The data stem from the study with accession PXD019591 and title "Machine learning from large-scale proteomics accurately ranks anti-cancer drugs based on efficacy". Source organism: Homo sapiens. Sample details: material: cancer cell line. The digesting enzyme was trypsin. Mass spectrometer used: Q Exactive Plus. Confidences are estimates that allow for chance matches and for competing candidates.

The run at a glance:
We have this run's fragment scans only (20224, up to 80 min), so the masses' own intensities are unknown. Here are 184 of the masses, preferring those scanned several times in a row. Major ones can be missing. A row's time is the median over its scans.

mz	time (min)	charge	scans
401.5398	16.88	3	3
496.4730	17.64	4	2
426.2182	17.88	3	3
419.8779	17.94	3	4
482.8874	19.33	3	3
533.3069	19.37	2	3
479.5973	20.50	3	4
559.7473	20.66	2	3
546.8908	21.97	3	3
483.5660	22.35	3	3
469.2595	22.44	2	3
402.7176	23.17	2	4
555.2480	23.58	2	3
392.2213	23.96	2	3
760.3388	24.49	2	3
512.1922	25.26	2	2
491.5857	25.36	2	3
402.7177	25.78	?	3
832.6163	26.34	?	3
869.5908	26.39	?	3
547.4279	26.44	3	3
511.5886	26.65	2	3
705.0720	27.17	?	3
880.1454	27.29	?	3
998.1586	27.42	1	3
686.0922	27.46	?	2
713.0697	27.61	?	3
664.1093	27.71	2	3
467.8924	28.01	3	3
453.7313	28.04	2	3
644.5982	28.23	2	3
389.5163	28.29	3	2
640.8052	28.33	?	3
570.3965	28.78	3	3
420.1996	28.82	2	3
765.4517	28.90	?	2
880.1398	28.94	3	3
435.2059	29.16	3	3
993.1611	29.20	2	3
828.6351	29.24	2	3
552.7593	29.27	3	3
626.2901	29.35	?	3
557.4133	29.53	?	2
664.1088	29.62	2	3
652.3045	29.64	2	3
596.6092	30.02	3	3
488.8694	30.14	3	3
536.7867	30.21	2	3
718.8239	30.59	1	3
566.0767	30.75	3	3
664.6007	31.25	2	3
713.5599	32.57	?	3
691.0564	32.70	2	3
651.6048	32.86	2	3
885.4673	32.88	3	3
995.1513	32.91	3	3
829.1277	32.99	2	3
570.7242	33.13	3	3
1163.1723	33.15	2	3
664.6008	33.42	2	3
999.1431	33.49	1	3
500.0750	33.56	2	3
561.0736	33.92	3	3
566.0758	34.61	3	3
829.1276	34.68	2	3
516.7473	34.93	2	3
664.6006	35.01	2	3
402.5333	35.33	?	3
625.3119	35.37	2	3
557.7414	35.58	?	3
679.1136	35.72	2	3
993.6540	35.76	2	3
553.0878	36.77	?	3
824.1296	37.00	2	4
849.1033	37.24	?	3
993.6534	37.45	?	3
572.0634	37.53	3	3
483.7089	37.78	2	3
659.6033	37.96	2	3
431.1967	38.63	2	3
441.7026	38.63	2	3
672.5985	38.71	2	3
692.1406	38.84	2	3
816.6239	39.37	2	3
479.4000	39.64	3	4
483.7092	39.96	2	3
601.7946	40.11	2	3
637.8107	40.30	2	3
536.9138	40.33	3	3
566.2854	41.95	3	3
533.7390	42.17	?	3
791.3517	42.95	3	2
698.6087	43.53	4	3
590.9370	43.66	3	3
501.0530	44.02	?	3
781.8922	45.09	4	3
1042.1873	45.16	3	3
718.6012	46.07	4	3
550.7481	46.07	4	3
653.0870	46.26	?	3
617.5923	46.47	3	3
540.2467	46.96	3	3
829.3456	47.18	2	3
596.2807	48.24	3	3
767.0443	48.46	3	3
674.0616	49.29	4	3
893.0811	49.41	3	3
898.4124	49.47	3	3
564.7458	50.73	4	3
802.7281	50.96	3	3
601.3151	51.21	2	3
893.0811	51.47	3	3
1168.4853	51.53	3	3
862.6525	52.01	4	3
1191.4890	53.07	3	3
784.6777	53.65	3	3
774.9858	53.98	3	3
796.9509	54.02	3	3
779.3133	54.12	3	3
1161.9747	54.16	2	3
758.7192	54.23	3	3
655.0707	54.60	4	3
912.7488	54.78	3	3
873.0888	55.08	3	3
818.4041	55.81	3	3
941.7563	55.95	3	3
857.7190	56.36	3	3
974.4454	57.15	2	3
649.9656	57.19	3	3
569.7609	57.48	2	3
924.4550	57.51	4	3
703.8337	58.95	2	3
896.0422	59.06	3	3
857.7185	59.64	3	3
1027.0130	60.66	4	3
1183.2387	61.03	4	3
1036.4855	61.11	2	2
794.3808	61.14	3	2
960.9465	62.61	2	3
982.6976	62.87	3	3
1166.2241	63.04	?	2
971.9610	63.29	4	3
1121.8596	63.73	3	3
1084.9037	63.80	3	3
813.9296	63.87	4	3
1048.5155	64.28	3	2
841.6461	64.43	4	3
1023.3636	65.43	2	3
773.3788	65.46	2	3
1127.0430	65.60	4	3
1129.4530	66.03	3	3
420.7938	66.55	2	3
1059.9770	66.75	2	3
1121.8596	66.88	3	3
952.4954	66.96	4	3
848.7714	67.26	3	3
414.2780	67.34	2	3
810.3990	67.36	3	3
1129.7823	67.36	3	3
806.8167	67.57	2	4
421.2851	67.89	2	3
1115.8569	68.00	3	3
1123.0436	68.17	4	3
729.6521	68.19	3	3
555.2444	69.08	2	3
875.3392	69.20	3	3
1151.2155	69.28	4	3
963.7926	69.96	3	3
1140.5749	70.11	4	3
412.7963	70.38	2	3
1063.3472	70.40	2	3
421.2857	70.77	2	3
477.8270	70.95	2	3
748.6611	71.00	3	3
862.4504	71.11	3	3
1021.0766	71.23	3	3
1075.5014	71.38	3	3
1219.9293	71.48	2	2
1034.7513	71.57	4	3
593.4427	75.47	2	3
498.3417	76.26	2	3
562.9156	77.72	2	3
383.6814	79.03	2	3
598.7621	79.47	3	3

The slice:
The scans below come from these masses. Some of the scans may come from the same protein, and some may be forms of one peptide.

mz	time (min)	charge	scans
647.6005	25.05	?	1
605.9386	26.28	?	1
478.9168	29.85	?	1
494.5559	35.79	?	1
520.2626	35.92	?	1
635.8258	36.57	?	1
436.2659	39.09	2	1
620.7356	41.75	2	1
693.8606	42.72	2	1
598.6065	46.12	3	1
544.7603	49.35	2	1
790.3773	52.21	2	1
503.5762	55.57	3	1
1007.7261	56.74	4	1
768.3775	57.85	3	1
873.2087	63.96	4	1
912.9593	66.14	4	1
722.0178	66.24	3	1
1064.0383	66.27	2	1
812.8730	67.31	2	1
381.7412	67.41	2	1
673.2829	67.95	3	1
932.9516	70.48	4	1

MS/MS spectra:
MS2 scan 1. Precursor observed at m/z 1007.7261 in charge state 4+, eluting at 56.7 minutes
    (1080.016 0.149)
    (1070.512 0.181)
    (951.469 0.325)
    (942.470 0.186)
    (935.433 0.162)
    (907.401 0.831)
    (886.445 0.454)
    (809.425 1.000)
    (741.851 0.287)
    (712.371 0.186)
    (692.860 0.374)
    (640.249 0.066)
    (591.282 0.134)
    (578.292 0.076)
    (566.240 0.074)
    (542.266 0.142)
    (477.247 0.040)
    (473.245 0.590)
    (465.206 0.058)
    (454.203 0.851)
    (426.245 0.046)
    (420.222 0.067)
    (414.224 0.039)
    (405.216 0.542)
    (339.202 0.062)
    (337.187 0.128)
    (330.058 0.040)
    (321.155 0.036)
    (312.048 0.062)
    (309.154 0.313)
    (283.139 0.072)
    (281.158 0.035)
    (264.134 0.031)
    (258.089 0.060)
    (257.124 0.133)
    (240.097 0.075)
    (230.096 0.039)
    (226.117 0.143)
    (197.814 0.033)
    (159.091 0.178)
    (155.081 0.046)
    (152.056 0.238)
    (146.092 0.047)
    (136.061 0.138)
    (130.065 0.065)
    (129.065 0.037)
Proposed sequence: QQPQLPRPPTTGGSEGAGAAPC[Carbamidomethyl]PPNPANSWVPGLS[Phospho]PGGSR
Confidence in the match: tentative
Source protein: NHS-like protein 3 (NHSL3, Q9P206), if the peptide is right
Annotated peaks: {"int GA": 129.065, "int PG": 155.081, "imm. W": 159.091, "int QP": 226.117, "int PC[Carbamidomethyl]-CO": 230.096, "b2-NH3": 240.097, "b2": 257.124, "int PC[Carbamidomethyl]": 258.089, "int NPA": 283.139, "int PPN": 309.154, "int PQL": 339.202, "y9-H3PO4++": 405.216, "y9++": 454.203, "b4-NH3": 465.206, "y5": 473.245, "int PPNPA": 477.247, "y6-H3PO4": 542.266, "int PC[Carbamidomethyl]PPN": 566.240, "b5-NH3": 578.292, "y6": 640.249, "y8-H3PO4": 712.371, "y9-H3PO4": 809.425, "y18-H3PO4++": 886.445, "y9": 907.401, "y18++": 935.433, "b20-H2O++": 942.470, "b20++": 951.469, "b22++": 1080.016}

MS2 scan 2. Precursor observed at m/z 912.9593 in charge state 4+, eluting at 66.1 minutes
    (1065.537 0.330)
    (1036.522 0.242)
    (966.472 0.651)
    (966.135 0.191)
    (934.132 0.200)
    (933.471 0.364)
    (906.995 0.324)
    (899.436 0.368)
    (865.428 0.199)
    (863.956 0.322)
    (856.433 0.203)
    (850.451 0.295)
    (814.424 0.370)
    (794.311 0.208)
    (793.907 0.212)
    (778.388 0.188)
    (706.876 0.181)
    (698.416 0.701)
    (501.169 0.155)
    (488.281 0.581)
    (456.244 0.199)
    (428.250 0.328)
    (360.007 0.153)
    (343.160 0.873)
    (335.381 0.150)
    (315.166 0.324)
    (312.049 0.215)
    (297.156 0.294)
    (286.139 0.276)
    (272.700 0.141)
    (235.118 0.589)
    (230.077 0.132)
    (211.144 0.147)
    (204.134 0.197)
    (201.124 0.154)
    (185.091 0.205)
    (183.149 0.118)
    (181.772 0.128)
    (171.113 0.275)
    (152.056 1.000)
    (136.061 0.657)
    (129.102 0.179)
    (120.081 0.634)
Proposed sequence: IGDGLSPLPHLTESSSFLSTVTSVSRDS[Phospho]PIGNLGK
Confidence in the match: tentative
Other candidates: IGDGLSPLPHLTESSSFLSTVTS[Phospho]VSRDSPIGNLGK - doubtful; IGDGLSPLPHLTESSSFLSTVT[Phospho]SVSRDSPIGNLGK - doubtful; IGDGLSPLPHLTESSSFLSTVTSVS[Phospho]RDSPIGNLGK - doubtful
Source protein: Microtubule cross-linking factor 1 (MTCL1, Q9Y4B5)
Annotated peaks, taking the likeliest candidate: {"imm. F": 120.081, "y1-H2O": 129.102, "b2": 171.113, "y2": 204.134, "int GDG": 230.077, "b3": 286.139, "a4": 315.166, "b4": 343.160, "a5": 428.250, "b5": 456.244, "y5": 488.281, "y7": 698.416, "y14-H3PO4++": 706.876, "y17++": 899.436, "y18-H3PO4++": 906.995, "y27+++": 966.135}

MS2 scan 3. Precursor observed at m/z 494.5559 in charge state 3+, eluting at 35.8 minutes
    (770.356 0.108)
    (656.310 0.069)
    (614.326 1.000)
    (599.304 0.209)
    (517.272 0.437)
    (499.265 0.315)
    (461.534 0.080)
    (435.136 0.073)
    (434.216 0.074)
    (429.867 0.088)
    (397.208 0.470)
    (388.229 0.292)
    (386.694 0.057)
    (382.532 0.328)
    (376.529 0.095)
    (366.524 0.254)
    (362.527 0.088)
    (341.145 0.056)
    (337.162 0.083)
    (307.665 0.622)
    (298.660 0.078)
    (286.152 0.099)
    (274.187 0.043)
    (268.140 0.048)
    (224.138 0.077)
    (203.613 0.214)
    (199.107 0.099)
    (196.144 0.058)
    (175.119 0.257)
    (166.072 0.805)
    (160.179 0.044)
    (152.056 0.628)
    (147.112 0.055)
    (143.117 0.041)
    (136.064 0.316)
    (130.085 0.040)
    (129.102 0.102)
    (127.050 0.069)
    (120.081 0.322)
Proposed sequence: ERS[Phospho]PFGNPENVR
Confidence in the match: confident
Source protein: Dedicator of cytokinesis protein 6 (DOCK6, Q96HP0)
Annotated peaks: {"imm. F": 120.081, "y1": 175.119, "b2-H2O": 268.140, "y2": 274.187, "b2": 286.152, "y5-H2O++": 298.660, "y5++": 307.665, "int NPE": 341.145, "y3": 388.229, "b3-H2O": 435.136, "y4-H2O": 499.265, "y4": 517.272, "y5": 614.326, "b6-H3PO4": 656.310, "b7-H3PO4": 770.356}

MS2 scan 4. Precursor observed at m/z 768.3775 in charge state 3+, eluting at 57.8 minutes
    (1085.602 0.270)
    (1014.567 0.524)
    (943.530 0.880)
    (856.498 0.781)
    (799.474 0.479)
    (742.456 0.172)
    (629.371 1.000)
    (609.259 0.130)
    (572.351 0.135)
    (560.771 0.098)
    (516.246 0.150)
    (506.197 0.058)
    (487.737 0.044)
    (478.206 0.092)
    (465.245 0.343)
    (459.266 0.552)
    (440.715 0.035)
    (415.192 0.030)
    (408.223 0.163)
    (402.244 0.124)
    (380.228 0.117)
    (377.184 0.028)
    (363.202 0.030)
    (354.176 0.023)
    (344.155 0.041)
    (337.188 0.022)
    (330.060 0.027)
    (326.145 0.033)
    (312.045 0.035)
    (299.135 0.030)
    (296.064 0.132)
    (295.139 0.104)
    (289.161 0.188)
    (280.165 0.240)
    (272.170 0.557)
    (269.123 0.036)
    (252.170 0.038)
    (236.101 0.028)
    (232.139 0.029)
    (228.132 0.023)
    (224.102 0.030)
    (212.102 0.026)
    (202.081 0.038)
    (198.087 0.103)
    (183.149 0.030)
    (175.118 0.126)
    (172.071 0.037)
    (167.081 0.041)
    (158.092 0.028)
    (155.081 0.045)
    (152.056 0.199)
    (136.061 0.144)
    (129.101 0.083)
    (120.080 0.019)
Proposed sequence: GAS[Phospho]PLGPGSAAGSGAAASGGLGLGLGGR
Confidence in the match: confident
Source protein: Myb/SANT-like DNA-binding domain-containing protein 2 (MSANTD2, Q6P1R3)
Annotated peaks: {"int GP": 155.081, "y1-NH3": 158.092, "y1": 175.118, "b3-H3PO4": 198.087, "int GSG": 202.081, "int GPG": 212.102, "int GGL": 228.132, "y2": 232.139, "y3": 289.161, "b4-H3PO4": 295.139, "b3": 296.064, "int GPGS": 299.135, "y4": 402.244, "b5-H3PO4": 408.223, "y5": 459.266, "b6-H3PO4": 465.245, "a5": 478.206, "b5": 506.197, "y6": 572.351, "y7": 629.371, "y8": 742.456, "y9": 799.474, "y10": 856.498, "y11": 943.530, "y12": 1014.567, "y13": 1085.602}

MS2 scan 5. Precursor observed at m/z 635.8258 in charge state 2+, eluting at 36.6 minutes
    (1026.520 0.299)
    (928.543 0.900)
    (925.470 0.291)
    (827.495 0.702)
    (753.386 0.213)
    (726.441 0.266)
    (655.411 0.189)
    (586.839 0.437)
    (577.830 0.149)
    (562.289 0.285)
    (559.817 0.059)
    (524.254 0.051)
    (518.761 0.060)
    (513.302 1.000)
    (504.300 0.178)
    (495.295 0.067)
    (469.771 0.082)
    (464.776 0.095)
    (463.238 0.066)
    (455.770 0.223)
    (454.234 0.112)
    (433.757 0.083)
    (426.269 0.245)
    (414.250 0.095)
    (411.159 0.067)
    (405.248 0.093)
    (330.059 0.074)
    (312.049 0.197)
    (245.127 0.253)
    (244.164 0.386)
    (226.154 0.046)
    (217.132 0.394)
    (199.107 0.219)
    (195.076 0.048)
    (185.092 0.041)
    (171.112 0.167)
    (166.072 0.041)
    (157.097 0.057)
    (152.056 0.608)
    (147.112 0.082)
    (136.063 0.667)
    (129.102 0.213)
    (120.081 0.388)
Proposed sequence: FPTTATKIS[Phospho]PK
Confidence in the match: confident
Source protein: Protein phosphatase 1 regulatory subunit 12A (PPP1R12A, O14974)
Annotated peaks: {"imm. F": 120.081, "y1-H2O": 129.102, "y1": 147.112, "int PT-CO": 171.112, "int PT": 199.107, "a2": 217.132, "y2-H2O": 226.154, "y2": 244.164, "b2": 245.127, "y3": 411.159, "y8-H3PO4++": 414.250, "y4-H3PO4": 426.269, "y8-H2O++": 454.234, "y8++": 463.238, "y9-H3PO4++": 464.776, "y10-H3PO4++": 513.302, "y10++": 562.289, "precursor-H3PO4++": 586.839, "y6-H3PO4": 655.411, "y7-H3PO4": 726.441, "y6": 753.386, "y8-H3PO4": 827.495, "y8": 925.470, "y9-H3PO4": 928.543, "y9": 1026.520}

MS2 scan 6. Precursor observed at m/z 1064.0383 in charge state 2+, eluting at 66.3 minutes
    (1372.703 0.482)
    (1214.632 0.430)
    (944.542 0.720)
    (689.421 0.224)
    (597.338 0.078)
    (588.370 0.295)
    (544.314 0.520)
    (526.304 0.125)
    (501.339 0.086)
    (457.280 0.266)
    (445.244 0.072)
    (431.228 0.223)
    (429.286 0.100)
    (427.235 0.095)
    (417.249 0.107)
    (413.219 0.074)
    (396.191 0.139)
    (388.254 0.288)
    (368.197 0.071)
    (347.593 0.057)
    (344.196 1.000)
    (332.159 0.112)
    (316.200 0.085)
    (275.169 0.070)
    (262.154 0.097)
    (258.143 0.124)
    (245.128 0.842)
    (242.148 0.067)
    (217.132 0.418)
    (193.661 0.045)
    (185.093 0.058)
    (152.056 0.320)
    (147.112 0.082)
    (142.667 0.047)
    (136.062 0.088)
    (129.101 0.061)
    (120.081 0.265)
Proposed sequence: LSPFVLSAGSGS[Phospho]PSATSILQK
Confidence in the match: leaning
Other candidates: LSPFVLSAGS[Phospho]GSPSATSILQK - doubtful
Source protein: Synergin gamma (SYNRG, Q9UMZ2)
Annotated peaks, taking the likeliest candidate: {"imm. F": 120.081, "y1-H2O": 129.101, "y1": 147.112, "int SP": 185.093, "int PF-CO": 217.132, "int LQ": 242.148, "int PF": 245.128, "y2-NH3": 258.143, "y2": 275.169, "int SPF": 332.159, "int PFV": 344.196, "y3": 388.254, "a4": 417.249, "b4-H2O": 427.235, "int SPFV": 431.228, "b4": 445.244, "int PFVL": 457.280, "y4": 501.339, "b5-H2O": 526.304, "b5": 544.314, "y5": 588.370, "y6": 689.421, "y9": 944.542, "y13-H3PO4": 1214.632, "y15-H3PO4": 1372.703}

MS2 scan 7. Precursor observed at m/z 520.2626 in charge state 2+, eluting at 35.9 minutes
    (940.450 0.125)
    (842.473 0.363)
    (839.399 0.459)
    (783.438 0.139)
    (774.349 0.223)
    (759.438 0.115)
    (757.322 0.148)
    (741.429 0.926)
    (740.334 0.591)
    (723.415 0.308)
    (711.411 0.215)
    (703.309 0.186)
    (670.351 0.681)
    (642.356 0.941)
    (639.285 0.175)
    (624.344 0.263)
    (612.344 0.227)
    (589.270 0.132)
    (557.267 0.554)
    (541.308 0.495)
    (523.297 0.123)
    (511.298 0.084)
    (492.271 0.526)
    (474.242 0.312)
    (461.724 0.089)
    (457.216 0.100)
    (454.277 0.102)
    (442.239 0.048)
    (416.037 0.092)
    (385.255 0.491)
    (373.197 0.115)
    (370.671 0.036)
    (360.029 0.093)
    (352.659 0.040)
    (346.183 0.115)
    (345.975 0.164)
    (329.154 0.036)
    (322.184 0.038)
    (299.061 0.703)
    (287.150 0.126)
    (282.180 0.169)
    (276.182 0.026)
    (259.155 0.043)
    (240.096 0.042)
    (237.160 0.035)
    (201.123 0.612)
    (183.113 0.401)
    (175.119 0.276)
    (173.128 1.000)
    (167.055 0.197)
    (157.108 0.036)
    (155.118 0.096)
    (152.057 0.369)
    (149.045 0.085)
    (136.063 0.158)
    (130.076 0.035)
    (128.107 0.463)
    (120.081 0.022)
Proposed sequence: VTVTSS[Phospho]PIR
Confidence in the match: fairly confident
Source protein: Golgin-45 (BLZF1, Q9H2G9)
Annotated peaks: {"y1-H2O": 157.108, "a2": 173.128, "y1": 175.119, "b2-H2O": 183.113, "b2": 201.123, "b3-H2O": 282.180, "y6++": 370.671, "y3": 385.255, "y4-H3PO4": 454.277, "y8-H2O++": 461.724, "y5-H3PO4": 541.308, "y5": 639.285, "y6-H3PO4": 642.356, "y6": 740.334, "y7-H3PO4": 741.429, "y7": 839.399, "y8-H3PO4": 842.473, "y8": 940.450}

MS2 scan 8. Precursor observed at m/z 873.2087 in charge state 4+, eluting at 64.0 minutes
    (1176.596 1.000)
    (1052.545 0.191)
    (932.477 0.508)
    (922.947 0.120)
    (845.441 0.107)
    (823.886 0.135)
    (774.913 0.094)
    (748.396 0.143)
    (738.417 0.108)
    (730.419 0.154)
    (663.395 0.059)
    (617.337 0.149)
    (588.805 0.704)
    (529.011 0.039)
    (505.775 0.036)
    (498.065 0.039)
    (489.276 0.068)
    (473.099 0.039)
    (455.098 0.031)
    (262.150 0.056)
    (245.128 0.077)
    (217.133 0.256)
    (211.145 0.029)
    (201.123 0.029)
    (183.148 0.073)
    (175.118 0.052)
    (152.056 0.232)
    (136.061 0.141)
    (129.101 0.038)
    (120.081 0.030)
Proposed sequence: KLPPLPS[Phospho]LTSQPHQVLASEPIPFSDLQQVSR
Confidence in the match: doubtful
Other candidates: KLPPLPSLTSQPHQVLAS[Phospho]EPIPFSDLQQVSR - doubtful; KLPPLPSLTS[Phospho]QPHQVLASEPIPFSDLQQVSR - doubtful; KLPPLPSLT[Phospho]SQPHQVLASEPIPFSDLQQVSR - doubtful
Source protein: Ragulator complex protein LAMTOR1 (LAMTOR1, Q6IAA8)
Annotated peaks, taking the likeliest candidate: {"imm. F": 120.081, "y1": 175.118, "int LP-CO": 183.148, "int LP": 211.145, "int PF-CO": 217.133, "int PF": 245.128, "y2": 262.150, "y4": 489.276, "y10++": 588.805, "y5": 617.337, "y6": 730.419, "y7": 845.441, "y8": 932.477, "b19++": 1052.545, "y10": 1176.596}

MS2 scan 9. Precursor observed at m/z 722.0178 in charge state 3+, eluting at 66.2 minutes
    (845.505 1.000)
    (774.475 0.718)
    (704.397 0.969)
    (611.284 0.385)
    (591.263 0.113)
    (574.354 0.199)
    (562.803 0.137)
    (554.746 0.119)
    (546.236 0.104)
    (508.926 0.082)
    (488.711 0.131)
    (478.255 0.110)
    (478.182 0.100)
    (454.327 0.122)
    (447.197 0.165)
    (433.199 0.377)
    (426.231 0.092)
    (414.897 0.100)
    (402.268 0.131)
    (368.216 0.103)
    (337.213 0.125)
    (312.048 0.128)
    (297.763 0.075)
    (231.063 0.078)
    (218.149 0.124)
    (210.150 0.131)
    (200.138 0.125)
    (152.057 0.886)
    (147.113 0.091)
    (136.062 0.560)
Proposed sequence: RS[Phospho]AT[Phospho]LSGSATNLASLTAALAK
Confidence in the match: tentative
Other candidates: RS[Phospho]ATLSGS[Phospho]ATNLASLTAALAK - doubtful; RS[Phospho]ATLS[Phospho]GSATNLASLTAALAK - doubtful; RSATLS[Phospho]GS[Phospho]ATNLASLTAALAK - doubtful
Source protein: Kinesin-like protein KIF13B (KIF13B, Q9NQT8)
Annotated peaks, taking the likeliest candidate: {"y1": 147.113, "y2-H2O": 200.138, "y2": 218.149, "y4": 402.268, "b9-H3PO4++": 447.197, "b4-H3PO4": 478.182, "b11-H3PO4++": 554.746, "y6": 574.354, "b5-H3PO4": 591.263, "b12-H3PO4++": 611.284, "y8": 774.475, "y9": 845.505}

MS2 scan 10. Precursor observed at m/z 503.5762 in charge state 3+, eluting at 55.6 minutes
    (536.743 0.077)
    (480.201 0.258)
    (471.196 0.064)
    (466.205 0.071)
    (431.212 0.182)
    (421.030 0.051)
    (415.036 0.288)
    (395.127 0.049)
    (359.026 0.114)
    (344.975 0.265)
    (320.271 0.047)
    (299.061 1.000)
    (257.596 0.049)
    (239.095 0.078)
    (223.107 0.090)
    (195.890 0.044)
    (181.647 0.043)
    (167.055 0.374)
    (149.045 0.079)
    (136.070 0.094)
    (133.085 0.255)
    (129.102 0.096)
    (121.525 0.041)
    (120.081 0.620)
Proposed sequence: KS[Phospho]PSAGDVHILTGF
Confidence in the match: tentative
Other candidates: KSPS[Phospho]AGDVHILTGF - doubtful
Source protein: Phosphatidylinositide phosphatase SAC2 (INPP5F, Q9Y2H2), if the peptide is right
Annotated peaks, taking the likeliest candidate: {"imm. F": 120.081, "y2": 223.107, "b9-H3PO4++": 431.212, "b9-H2O++": 471.196, "b9++": 480.201, "b10++": 536.743}

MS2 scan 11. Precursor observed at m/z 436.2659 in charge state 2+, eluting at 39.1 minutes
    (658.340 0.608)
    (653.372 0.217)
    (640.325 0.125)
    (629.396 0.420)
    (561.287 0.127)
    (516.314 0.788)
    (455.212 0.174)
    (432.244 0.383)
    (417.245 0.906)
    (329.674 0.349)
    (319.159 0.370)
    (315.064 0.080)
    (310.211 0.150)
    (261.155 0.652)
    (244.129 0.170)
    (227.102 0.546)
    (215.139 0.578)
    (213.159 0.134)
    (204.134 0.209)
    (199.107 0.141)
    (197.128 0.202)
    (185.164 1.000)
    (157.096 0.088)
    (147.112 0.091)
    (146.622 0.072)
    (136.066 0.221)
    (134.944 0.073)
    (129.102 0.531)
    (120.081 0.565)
Proposed sequence: not identified

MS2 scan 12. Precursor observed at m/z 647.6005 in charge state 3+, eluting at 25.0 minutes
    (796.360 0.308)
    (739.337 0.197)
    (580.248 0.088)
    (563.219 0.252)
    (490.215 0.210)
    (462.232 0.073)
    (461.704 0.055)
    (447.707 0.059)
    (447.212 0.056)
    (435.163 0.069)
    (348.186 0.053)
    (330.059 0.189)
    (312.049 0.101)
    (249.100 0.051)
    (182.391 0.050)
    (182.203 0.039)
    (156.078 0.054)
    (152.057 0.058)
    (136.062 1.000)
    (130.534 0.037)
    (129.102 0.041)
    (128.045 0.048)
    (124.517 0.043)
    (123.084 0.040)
Proposed sequence: QHGEQLGGGGS[Phospho]GGGGYNNSK
Confidence in the match: fairly confident
Source protein: Pumilio homolog 1 (PUM1, Q14671)
Annotated peaks: {"y1-H2O": 129.102, "b2-NH3": 249.100, "y3": 348.186, "b4-NH3": 435.163, "y10-H3PO4++": 461.704, "y4": 462.232, "y11-H3PO4++": 490.215, "b5-NH3": 563.219, "b5": 580.248, "y7": 739.337, "y8": 796.360}

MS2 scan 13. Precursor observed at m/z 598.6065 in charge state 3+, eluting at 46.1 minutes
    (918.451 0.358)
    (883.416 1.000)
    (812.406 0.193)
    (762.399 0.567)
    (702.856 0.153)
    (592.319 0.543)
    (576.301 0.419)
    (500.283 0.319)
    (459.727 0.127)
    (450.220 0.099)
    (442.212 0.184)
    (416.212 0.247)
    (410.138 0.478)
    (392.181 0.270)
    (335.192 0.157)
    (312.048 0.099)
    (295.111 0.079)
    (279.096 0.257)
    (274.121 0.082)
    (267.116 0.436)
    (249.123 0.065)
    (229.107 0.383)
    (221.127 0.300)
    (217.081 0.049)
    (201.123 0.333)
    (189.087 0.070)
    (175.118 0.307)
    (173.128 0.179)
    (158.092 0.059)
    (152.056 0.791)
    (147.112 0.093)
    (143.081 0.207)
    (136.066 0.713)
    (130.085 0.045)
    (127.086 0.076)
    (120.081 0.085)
Proposed sequence: AAMYDIISS[Phospho]PSKDSTK
Confidence in the match: confident
Source protein: Nipped-B-like protein (NIPBL, Q6KC79)
Annotated peaks: {"y1-NH3": 130.085, "b2": 143.081, "y1": 147.112, "b3": 274.121, "y3": 335.192, "int YDI": 392.181, "int MYD": 410.138, "y8-H3PO4++": 416.212, "y4": 450.220, "y9-H3PO4++": 459.727, "y7": 762.399, "y9-H3PO4": 918.451}

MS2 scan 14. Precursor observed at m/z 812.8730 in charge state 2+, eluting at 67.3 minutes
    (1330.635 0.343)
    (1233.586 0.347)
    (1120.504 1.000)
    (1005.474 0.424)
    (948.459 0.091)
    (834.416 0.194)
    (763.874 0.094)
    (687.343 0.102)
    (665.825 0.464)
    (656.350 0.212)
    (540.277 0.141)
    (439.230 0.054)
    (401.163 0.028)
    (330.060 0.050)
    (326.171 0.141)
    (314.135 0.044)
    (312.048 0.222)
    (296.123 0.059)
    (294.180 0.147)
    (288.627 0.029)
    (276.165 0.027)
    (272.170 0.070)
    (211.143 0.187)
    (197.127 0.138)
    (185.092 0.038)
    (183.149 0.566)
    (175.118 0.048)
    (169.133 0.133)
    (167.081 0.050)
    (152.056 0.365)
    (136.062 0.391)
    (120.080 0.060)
Proposed sequence: T[Phospho]IPIDGNFFTYTR
Confidence in the match: confident
Source protein: Aldehyde dehydrogenase 1A1 (ALDH1A1, P00352)
Annotated peaks: {"imm. F": 120.080, "y1": 175.118, "int IP-CO": 183.149, "b2-H3PO4": 197.127, "int IP": 211.143, "y2": 276.165, "b3-H3PO4": 294.180, "int PID": 326.171, "y3": 439.230, "y4": 540.277, "y11++": 665.825, "y5": 687.343, "precursor-H3PO4++": 763.874, "y6": 834.416, "y7": 948.459, "y8": 1005.474, "y9": 1120.504, "y10": 1233.586, "y11": 1330.635}

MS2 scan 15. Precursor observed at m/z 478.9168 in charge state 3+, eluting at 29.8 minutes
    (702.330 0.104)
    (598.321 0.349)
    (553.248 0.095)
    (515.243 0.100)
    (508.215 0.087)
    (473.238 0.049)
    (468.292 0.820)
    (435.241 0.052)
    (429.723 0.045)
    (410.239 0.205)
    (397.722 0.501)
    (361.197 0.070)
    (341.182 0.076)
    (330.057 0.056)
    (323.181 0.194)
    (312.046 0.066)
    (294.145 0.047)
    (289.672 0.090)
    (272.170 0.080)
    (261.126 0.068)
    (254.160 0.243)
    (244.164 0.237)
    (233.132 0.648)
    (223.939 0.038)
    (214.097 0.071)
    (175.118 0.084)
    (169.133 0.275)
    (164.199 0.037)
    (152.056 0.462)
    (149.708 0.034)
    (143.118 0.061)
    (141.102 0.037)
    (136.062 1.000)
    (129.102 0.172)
Proposed sequence: RPS[Phospho]PLAHQPVPR
Confidence in the match: confident
Source protein: Kinesin-like protein KIF13B (KIF13B, Q9NQT8)
Annotated peaks: {"y1": 175.118, "b2": 254.160, "y2": 272.170, "b3-H3PO4": 323.181, "b8-H3PO4++": 435.241, "y4": 468.292, "precursor-NH3+++": 473.238, "b6": 702.330}

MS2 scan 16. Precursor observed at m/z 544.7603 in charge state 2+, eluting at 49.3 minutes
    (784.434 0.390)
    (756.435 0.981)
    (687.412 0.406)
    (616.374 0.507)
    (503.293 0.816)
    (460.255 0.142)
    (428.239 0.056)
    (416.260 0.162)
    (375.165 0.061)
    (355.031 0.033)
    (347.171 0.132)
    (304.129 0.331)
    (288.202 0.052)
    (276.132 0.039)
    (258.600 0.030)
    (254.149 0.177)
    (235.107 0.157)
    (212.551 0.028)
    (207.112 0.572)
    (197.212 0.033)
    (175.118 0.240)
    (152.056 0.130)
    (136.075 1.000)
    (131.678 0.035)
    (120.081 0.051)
Proposed sequence: AYS[Phospho]ALSQIR
Confidence in the match: confident
Source protein: Ragulator complex protein LAMTOR1 (LAMTOR1, Q6IAA8)
Annotated peaks: {"imm. Y": 136.075, "y1": 175.118, "a2": 207.112, "b2": 235.107, "y2": 288.202, "b3-H3PO4": 304.129, "b4-H3PO4": 375.165, "y3": 416.260, "y8-H3PO4++": 460.255, "y4": 503.293, "y5": 616.374, "y6": 687.412, "y7-H3PO4": 756.435}

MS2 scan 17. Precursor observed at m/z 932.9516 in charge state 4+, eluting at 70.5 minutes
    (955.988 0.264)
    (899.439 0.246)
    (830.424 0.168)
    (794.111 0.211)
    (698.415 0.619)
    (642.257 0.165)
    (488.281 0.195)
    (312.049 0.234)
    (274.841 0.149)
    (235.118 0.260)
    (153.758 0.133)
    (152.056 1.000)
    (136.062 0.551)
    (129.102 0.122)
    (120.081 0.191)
Proposed sequence: unidentified

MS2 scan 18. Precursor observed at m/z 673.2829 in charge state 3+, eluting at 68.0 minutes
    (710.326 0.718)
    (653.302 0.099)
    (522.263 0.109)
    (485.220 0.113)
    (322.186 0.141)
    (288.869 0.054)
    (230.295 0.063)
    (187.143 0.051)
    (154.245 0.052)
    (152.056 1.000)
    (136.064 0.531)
Proposed sequence: T[Phospho]QSGNFYTDTLGMAEFR
Confidence in the match: doubtful
Other candidates: TQS[Phospho]GNFYTDTLGMAEFR - doubtful; TQSGNFY[Phospho]TDTLGMAEFR - doubtful; TQSGNFYT[Phospho]DTLGMAEFR - doubtful
Source protein: Liprin-beta-2 (PPFIBP2, Q8ND30), if the peptide is right
Annotated peaks, taking the likeliest candidate: {"y2": 322.186, "y4": 522.263, "y5": 653.302, "y6": 710.326}

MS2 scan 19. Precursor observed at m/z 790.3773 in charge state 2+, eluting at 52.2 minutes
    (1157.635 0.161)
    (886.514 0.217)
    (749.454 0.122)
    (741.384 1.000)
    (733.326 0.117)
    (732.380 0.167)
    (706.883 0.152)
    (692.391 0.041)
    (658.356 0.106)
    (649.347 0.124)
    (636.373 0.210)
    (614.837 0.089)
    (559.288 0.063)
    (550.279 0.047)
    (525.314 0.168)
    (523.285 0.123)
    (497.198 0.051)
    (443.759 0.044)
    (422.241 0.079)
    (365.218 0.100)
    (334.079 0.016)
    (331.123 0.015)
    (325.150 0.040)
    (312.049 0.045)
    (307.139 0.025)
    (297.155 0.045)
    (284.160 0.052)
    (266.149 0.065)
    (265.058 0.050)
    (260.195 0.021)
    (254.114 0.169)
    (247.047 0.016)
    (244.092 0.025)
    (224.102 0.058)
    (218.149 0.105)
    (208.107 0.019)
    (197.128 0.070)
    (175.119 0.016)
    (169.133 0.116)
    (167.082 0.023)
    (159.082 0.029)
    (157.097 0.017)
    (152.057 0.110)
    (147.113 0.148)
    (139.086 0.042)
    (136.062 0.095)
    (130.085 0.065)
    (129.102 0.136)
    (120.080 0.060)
Proposed sequence: S[Phospho]PSAGDVHILTGFAK
Confidence in the match: confident
Source protein: Phosphatidylinositide phosphatase SAC2 (INPP5F, Q9Y2H2)
Annotated peaks: {"imm. F": 120.080, "y1-H2O": 129.102, "y1-NH3": 130.085, "y1": 147.113, "b2-H3PO4": 167.082, "y2": 218.149, "int AGD": 244.092, "b2-H2O": 247.047, "b3-H3PO4": 254.114, "b2": 265.058, "b4-H3PO4": 325.150, "int SAGD": 331.123, "b3-H2O": 334.079, "y3": 365.218, "y4": 422.241, "y8++": 443.759, "b6-H3PO4": 497.198, "y5": 523.285, "b12-H3PO4++": 559.288, "y12++": 614.837, "y6": 636.373, "y13-H2O++": 649.347, "y13++": 658.356, "y14++": 706.883, "b8-H3PO4": 733.326, "precursor-H3PO4++": 741.384, "y7": 749.454, "y8": 886.514, "y11": 1157.635}

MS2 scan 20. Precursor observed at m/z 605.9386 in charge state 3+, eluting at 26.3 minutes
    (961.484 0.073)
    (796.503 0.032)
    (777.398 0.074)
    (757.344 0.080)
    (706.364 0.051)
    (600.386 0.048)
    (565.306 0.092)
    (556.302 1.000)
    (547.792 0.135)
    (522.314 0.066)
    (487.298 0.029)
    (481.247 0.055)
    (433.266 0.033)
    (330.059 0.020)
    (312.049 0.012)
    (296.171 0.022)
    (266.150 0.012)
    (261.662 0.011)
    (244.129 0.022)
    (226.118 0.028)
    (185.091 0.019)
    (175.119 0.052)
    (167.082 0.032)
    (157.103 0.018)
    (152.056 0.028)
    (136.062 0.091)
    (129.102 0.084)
Proposed sequence: KDPSGASNPSADS[Phospho]PLHR
Confidence in the match: fairly confident
Source protein: Hepatocyte nuclear factor 3-alpha (FOXA1, P55317)
Annotated peaks: {"y1": 175.119, "b2-H2O": 226.118, "b2": 244.129, "y4++": 261.662, "y5-H3PO4++": 296.171, "y9-H3PO4++": 481.247, "y4": 522.314, "y6-H3PO4": 706.364, "b8": 757.344, "y7-H3PO4": 777.398, "y9-H3PO4": 961.484}

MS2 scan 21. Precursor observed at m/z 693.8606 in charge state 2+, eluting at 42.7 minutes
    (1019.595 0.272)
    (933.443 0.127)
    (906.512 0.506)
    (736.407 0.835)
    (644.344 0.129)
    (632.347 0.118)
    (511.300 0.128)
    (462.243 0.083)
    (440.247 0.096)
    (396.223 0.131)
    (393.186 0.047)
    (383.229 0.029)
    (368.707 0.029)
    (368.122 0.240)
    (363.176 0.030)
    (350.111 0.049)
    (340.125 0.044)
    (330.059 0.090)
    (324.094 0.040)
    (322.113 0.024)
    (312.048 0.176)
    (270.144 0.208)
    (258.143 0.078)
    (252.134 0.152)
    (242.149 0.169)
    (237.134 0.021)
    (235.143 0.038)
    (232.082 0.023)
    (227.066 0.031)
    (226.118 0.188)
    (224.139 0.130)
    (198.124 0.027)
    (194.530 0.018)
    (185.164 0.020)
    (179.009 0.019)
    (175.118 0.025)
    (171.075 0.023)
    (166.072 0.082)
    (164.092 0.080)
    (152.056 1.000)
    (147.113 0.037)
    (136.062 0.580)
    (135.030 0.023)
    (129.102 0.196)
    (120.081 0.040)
Proposed sequence: S[Phospho]TVLGLPQHVQK
Confidence in the match: leaning
Other candidates: ST[Phospho]VLGLPQHVQK - doubtful
Source protein: NHS-like protein 3 (NHSL3, Q9P206)
Annotated peaks, taking the likeliest candidate: {"y1-H2O": 129.102, "y1": 147.113, "b2-H3PO4": 171.075, "int PQ-CO": 198.124, "int PQ": 226.118, "int HV": 237.134, "y2-NH3": 258.143, "b3-H3PO4": 270.144, "a3": 340.125, "b3-H2O": 350.111, "int PQH": 363.176, "b3": 368.122, "y6++": 368.707, "b4-H3PO4": 383.229, "int GLPQ": 396.223, "b5-H3PO4": 440.247, "int PQHV": 462.243, "y4": 511.300, "y6": 736.407, "y8": 906.512, "y9": 1019.595}

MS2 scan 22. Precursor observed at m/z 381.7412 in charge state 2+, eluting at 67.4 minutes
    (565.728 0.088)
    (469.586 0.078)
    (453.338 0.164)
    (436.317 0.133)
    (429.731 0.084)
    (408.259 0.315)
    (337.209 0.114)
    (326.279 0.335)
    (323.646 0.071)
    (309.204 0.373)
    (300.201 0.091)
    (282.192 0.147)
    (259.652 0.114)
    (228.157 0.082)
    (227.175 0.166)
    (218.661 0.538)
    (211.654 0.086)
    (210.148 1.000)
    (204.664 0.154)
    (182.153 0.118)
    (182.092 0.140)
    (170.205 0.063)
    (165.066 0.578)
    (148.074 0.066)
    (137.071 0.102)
Proposed sequence: no peptide assigned

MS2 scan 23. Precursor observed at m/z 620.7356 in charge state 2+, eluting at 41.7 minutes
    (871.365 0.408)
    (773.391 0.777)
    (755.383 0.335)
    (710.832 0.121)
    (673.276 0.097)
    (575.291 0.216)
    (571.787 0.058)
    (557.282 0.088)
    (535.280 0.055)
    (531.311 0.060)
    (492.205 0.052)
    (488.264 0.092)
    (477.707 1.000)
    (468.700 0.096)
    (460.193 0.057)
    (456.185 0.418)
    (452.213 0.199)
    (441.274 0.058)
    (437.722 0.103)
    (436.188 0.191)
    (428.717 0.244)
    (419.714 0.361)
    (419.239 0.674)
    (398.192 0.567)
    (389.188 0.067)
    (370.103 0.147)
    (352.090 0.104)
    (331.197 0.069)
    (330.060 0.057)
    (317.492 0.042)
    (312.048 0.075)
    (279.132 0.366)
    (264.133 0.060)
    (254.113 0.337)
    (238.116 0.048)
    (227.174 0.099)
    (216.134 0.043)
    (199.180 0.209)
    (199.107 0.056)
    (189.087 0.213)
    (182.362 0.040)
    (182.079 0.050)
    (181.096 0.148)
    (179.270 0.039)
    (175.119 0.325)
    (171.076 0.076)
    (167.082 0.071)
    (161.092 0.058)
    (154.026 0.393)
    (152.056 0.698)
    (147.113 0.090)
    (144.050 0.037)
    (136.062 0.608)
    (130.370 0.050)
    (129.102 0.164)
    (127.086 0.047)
Proposed sequence: STT[Phospho]PTSS[Phospho]PFR
Confidence in the match: fairly confident
Other candidates: STT[Phospho]PTS[Phospho]SPFR - doubtful
Source protein: Protein PRRC2C (PRRC2C, Q9Y520)
Annotated peaks, taking the likeliest candidate: {"a2": 161.092, "b2-H2O": 171.076, "y1": 175.119, "b2": 189.087, "b3-H2O": 352.090, "b3": 370.103, "y3": 419.239, "y7++": 436.188, "y8-H3PO4++": 477.707, "y4-H3PO4": 488.264, "y5-H3PO4": 575.291, "y5": 673.276, "y7-H3PO4": 773.391, "y7": 871.365}

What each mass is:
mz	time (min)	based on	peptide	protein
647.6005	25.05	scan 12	QHGEQLGGGGS[Phospho]GGGGYNNSK	PUM1
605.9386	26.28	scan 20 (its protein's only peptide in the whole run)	KDPSGASNPSADS[Phospho]PLHR	FOXA1 (rests on one peptide)
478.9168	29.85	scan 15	RPS[Phospho]PLAHQPVPR	KIF13B
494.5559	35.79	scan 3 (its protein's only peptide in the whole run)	ERS[Phospho]PFGNPENVR	DOCK6 (rests on one peptide)
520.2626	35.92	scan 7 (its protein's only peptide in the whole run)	VTVTSS[Phospho]PIR	BLZF1 (rests on one peptide)
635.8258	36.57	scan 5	FPTTATKIS[Phospho]PK	PPP1R12A
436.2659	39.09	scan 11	unassigned	-
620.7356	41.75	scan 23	STT[Phospho]PTSS[Phospho]PFR (site uncertain)	PRRC2C
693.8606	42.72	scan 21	S[Phospho]TVLGLPQHVQK (site uncertain)	NHSL3
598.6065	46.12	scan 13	AAMYDIISS[Phospho]PSKDSTK	NIPBL
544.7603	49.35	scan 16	AYS[Phospho]ALSQIR	LAMTOR1
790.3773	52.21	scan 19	S[Phospho]PSAGDVHILTGFAK	INPP5F
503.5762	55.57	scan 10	KS[Phospho]PSAGDVHILTGF (uncertain)	INPP5F, if the peptide is right
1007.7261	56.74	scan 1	QQPQLPRPPTTGGSEGAGAAPC[Carbamidomethyl]PPNPANSWVPGLS[Phospho]PGGSR (uncertain)	NHSL3, if the peptide is right
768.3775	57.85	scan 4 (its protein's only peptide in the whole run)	GAS[Phospho]PLGPGSAAGSGAAASGGLGLGLGGR	MSANTD2 (rests on one peptide)
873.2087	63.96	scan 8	KLPPLPS[Phospho]LTSQPHQVLASEPIPFSDLQQVSR (site uncertain)	LAMTOR1
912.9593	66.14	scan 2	IGDGLSPLPHLTESSSFLSTVTSVSRDS[Phospho]PIGNLGK (site uncertain)	MTCL1
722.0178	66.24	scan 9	RS[Phospho]AT[Phospho]LSGSATNLASLTAALAK (site uncertain)	KIF13B
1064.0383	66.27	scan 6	LSPFVLSAGSGS[Phospho]PSATSILQK (site uncertain)	SYNRG
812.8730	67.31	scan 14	T[Phospho]IPIDGNFFTYTR	ALDH1A1
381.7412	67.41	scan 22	unassigned	-
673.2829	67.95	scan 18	T[Phospho]QSGNFYTDTLGMAEFR (only a guess)	PPFIBP2, if the peptide is right
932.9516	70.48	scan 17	unassigned	-

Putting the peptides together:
- Scans 8 and 16: 2 peptides of Ragulator complex protein LAMTOR1 (LAMTOR1, Q6IAA8). These scans cover residues 104-134 and 139-147 of its 161 residues.
- Scans 9 and 15: 2 peptides of Kinesin-like protein KIF13B (KIF13B, Q9NQT8). These scans cover residues 1479-1490 and 1790-1810 of its 1826 residues.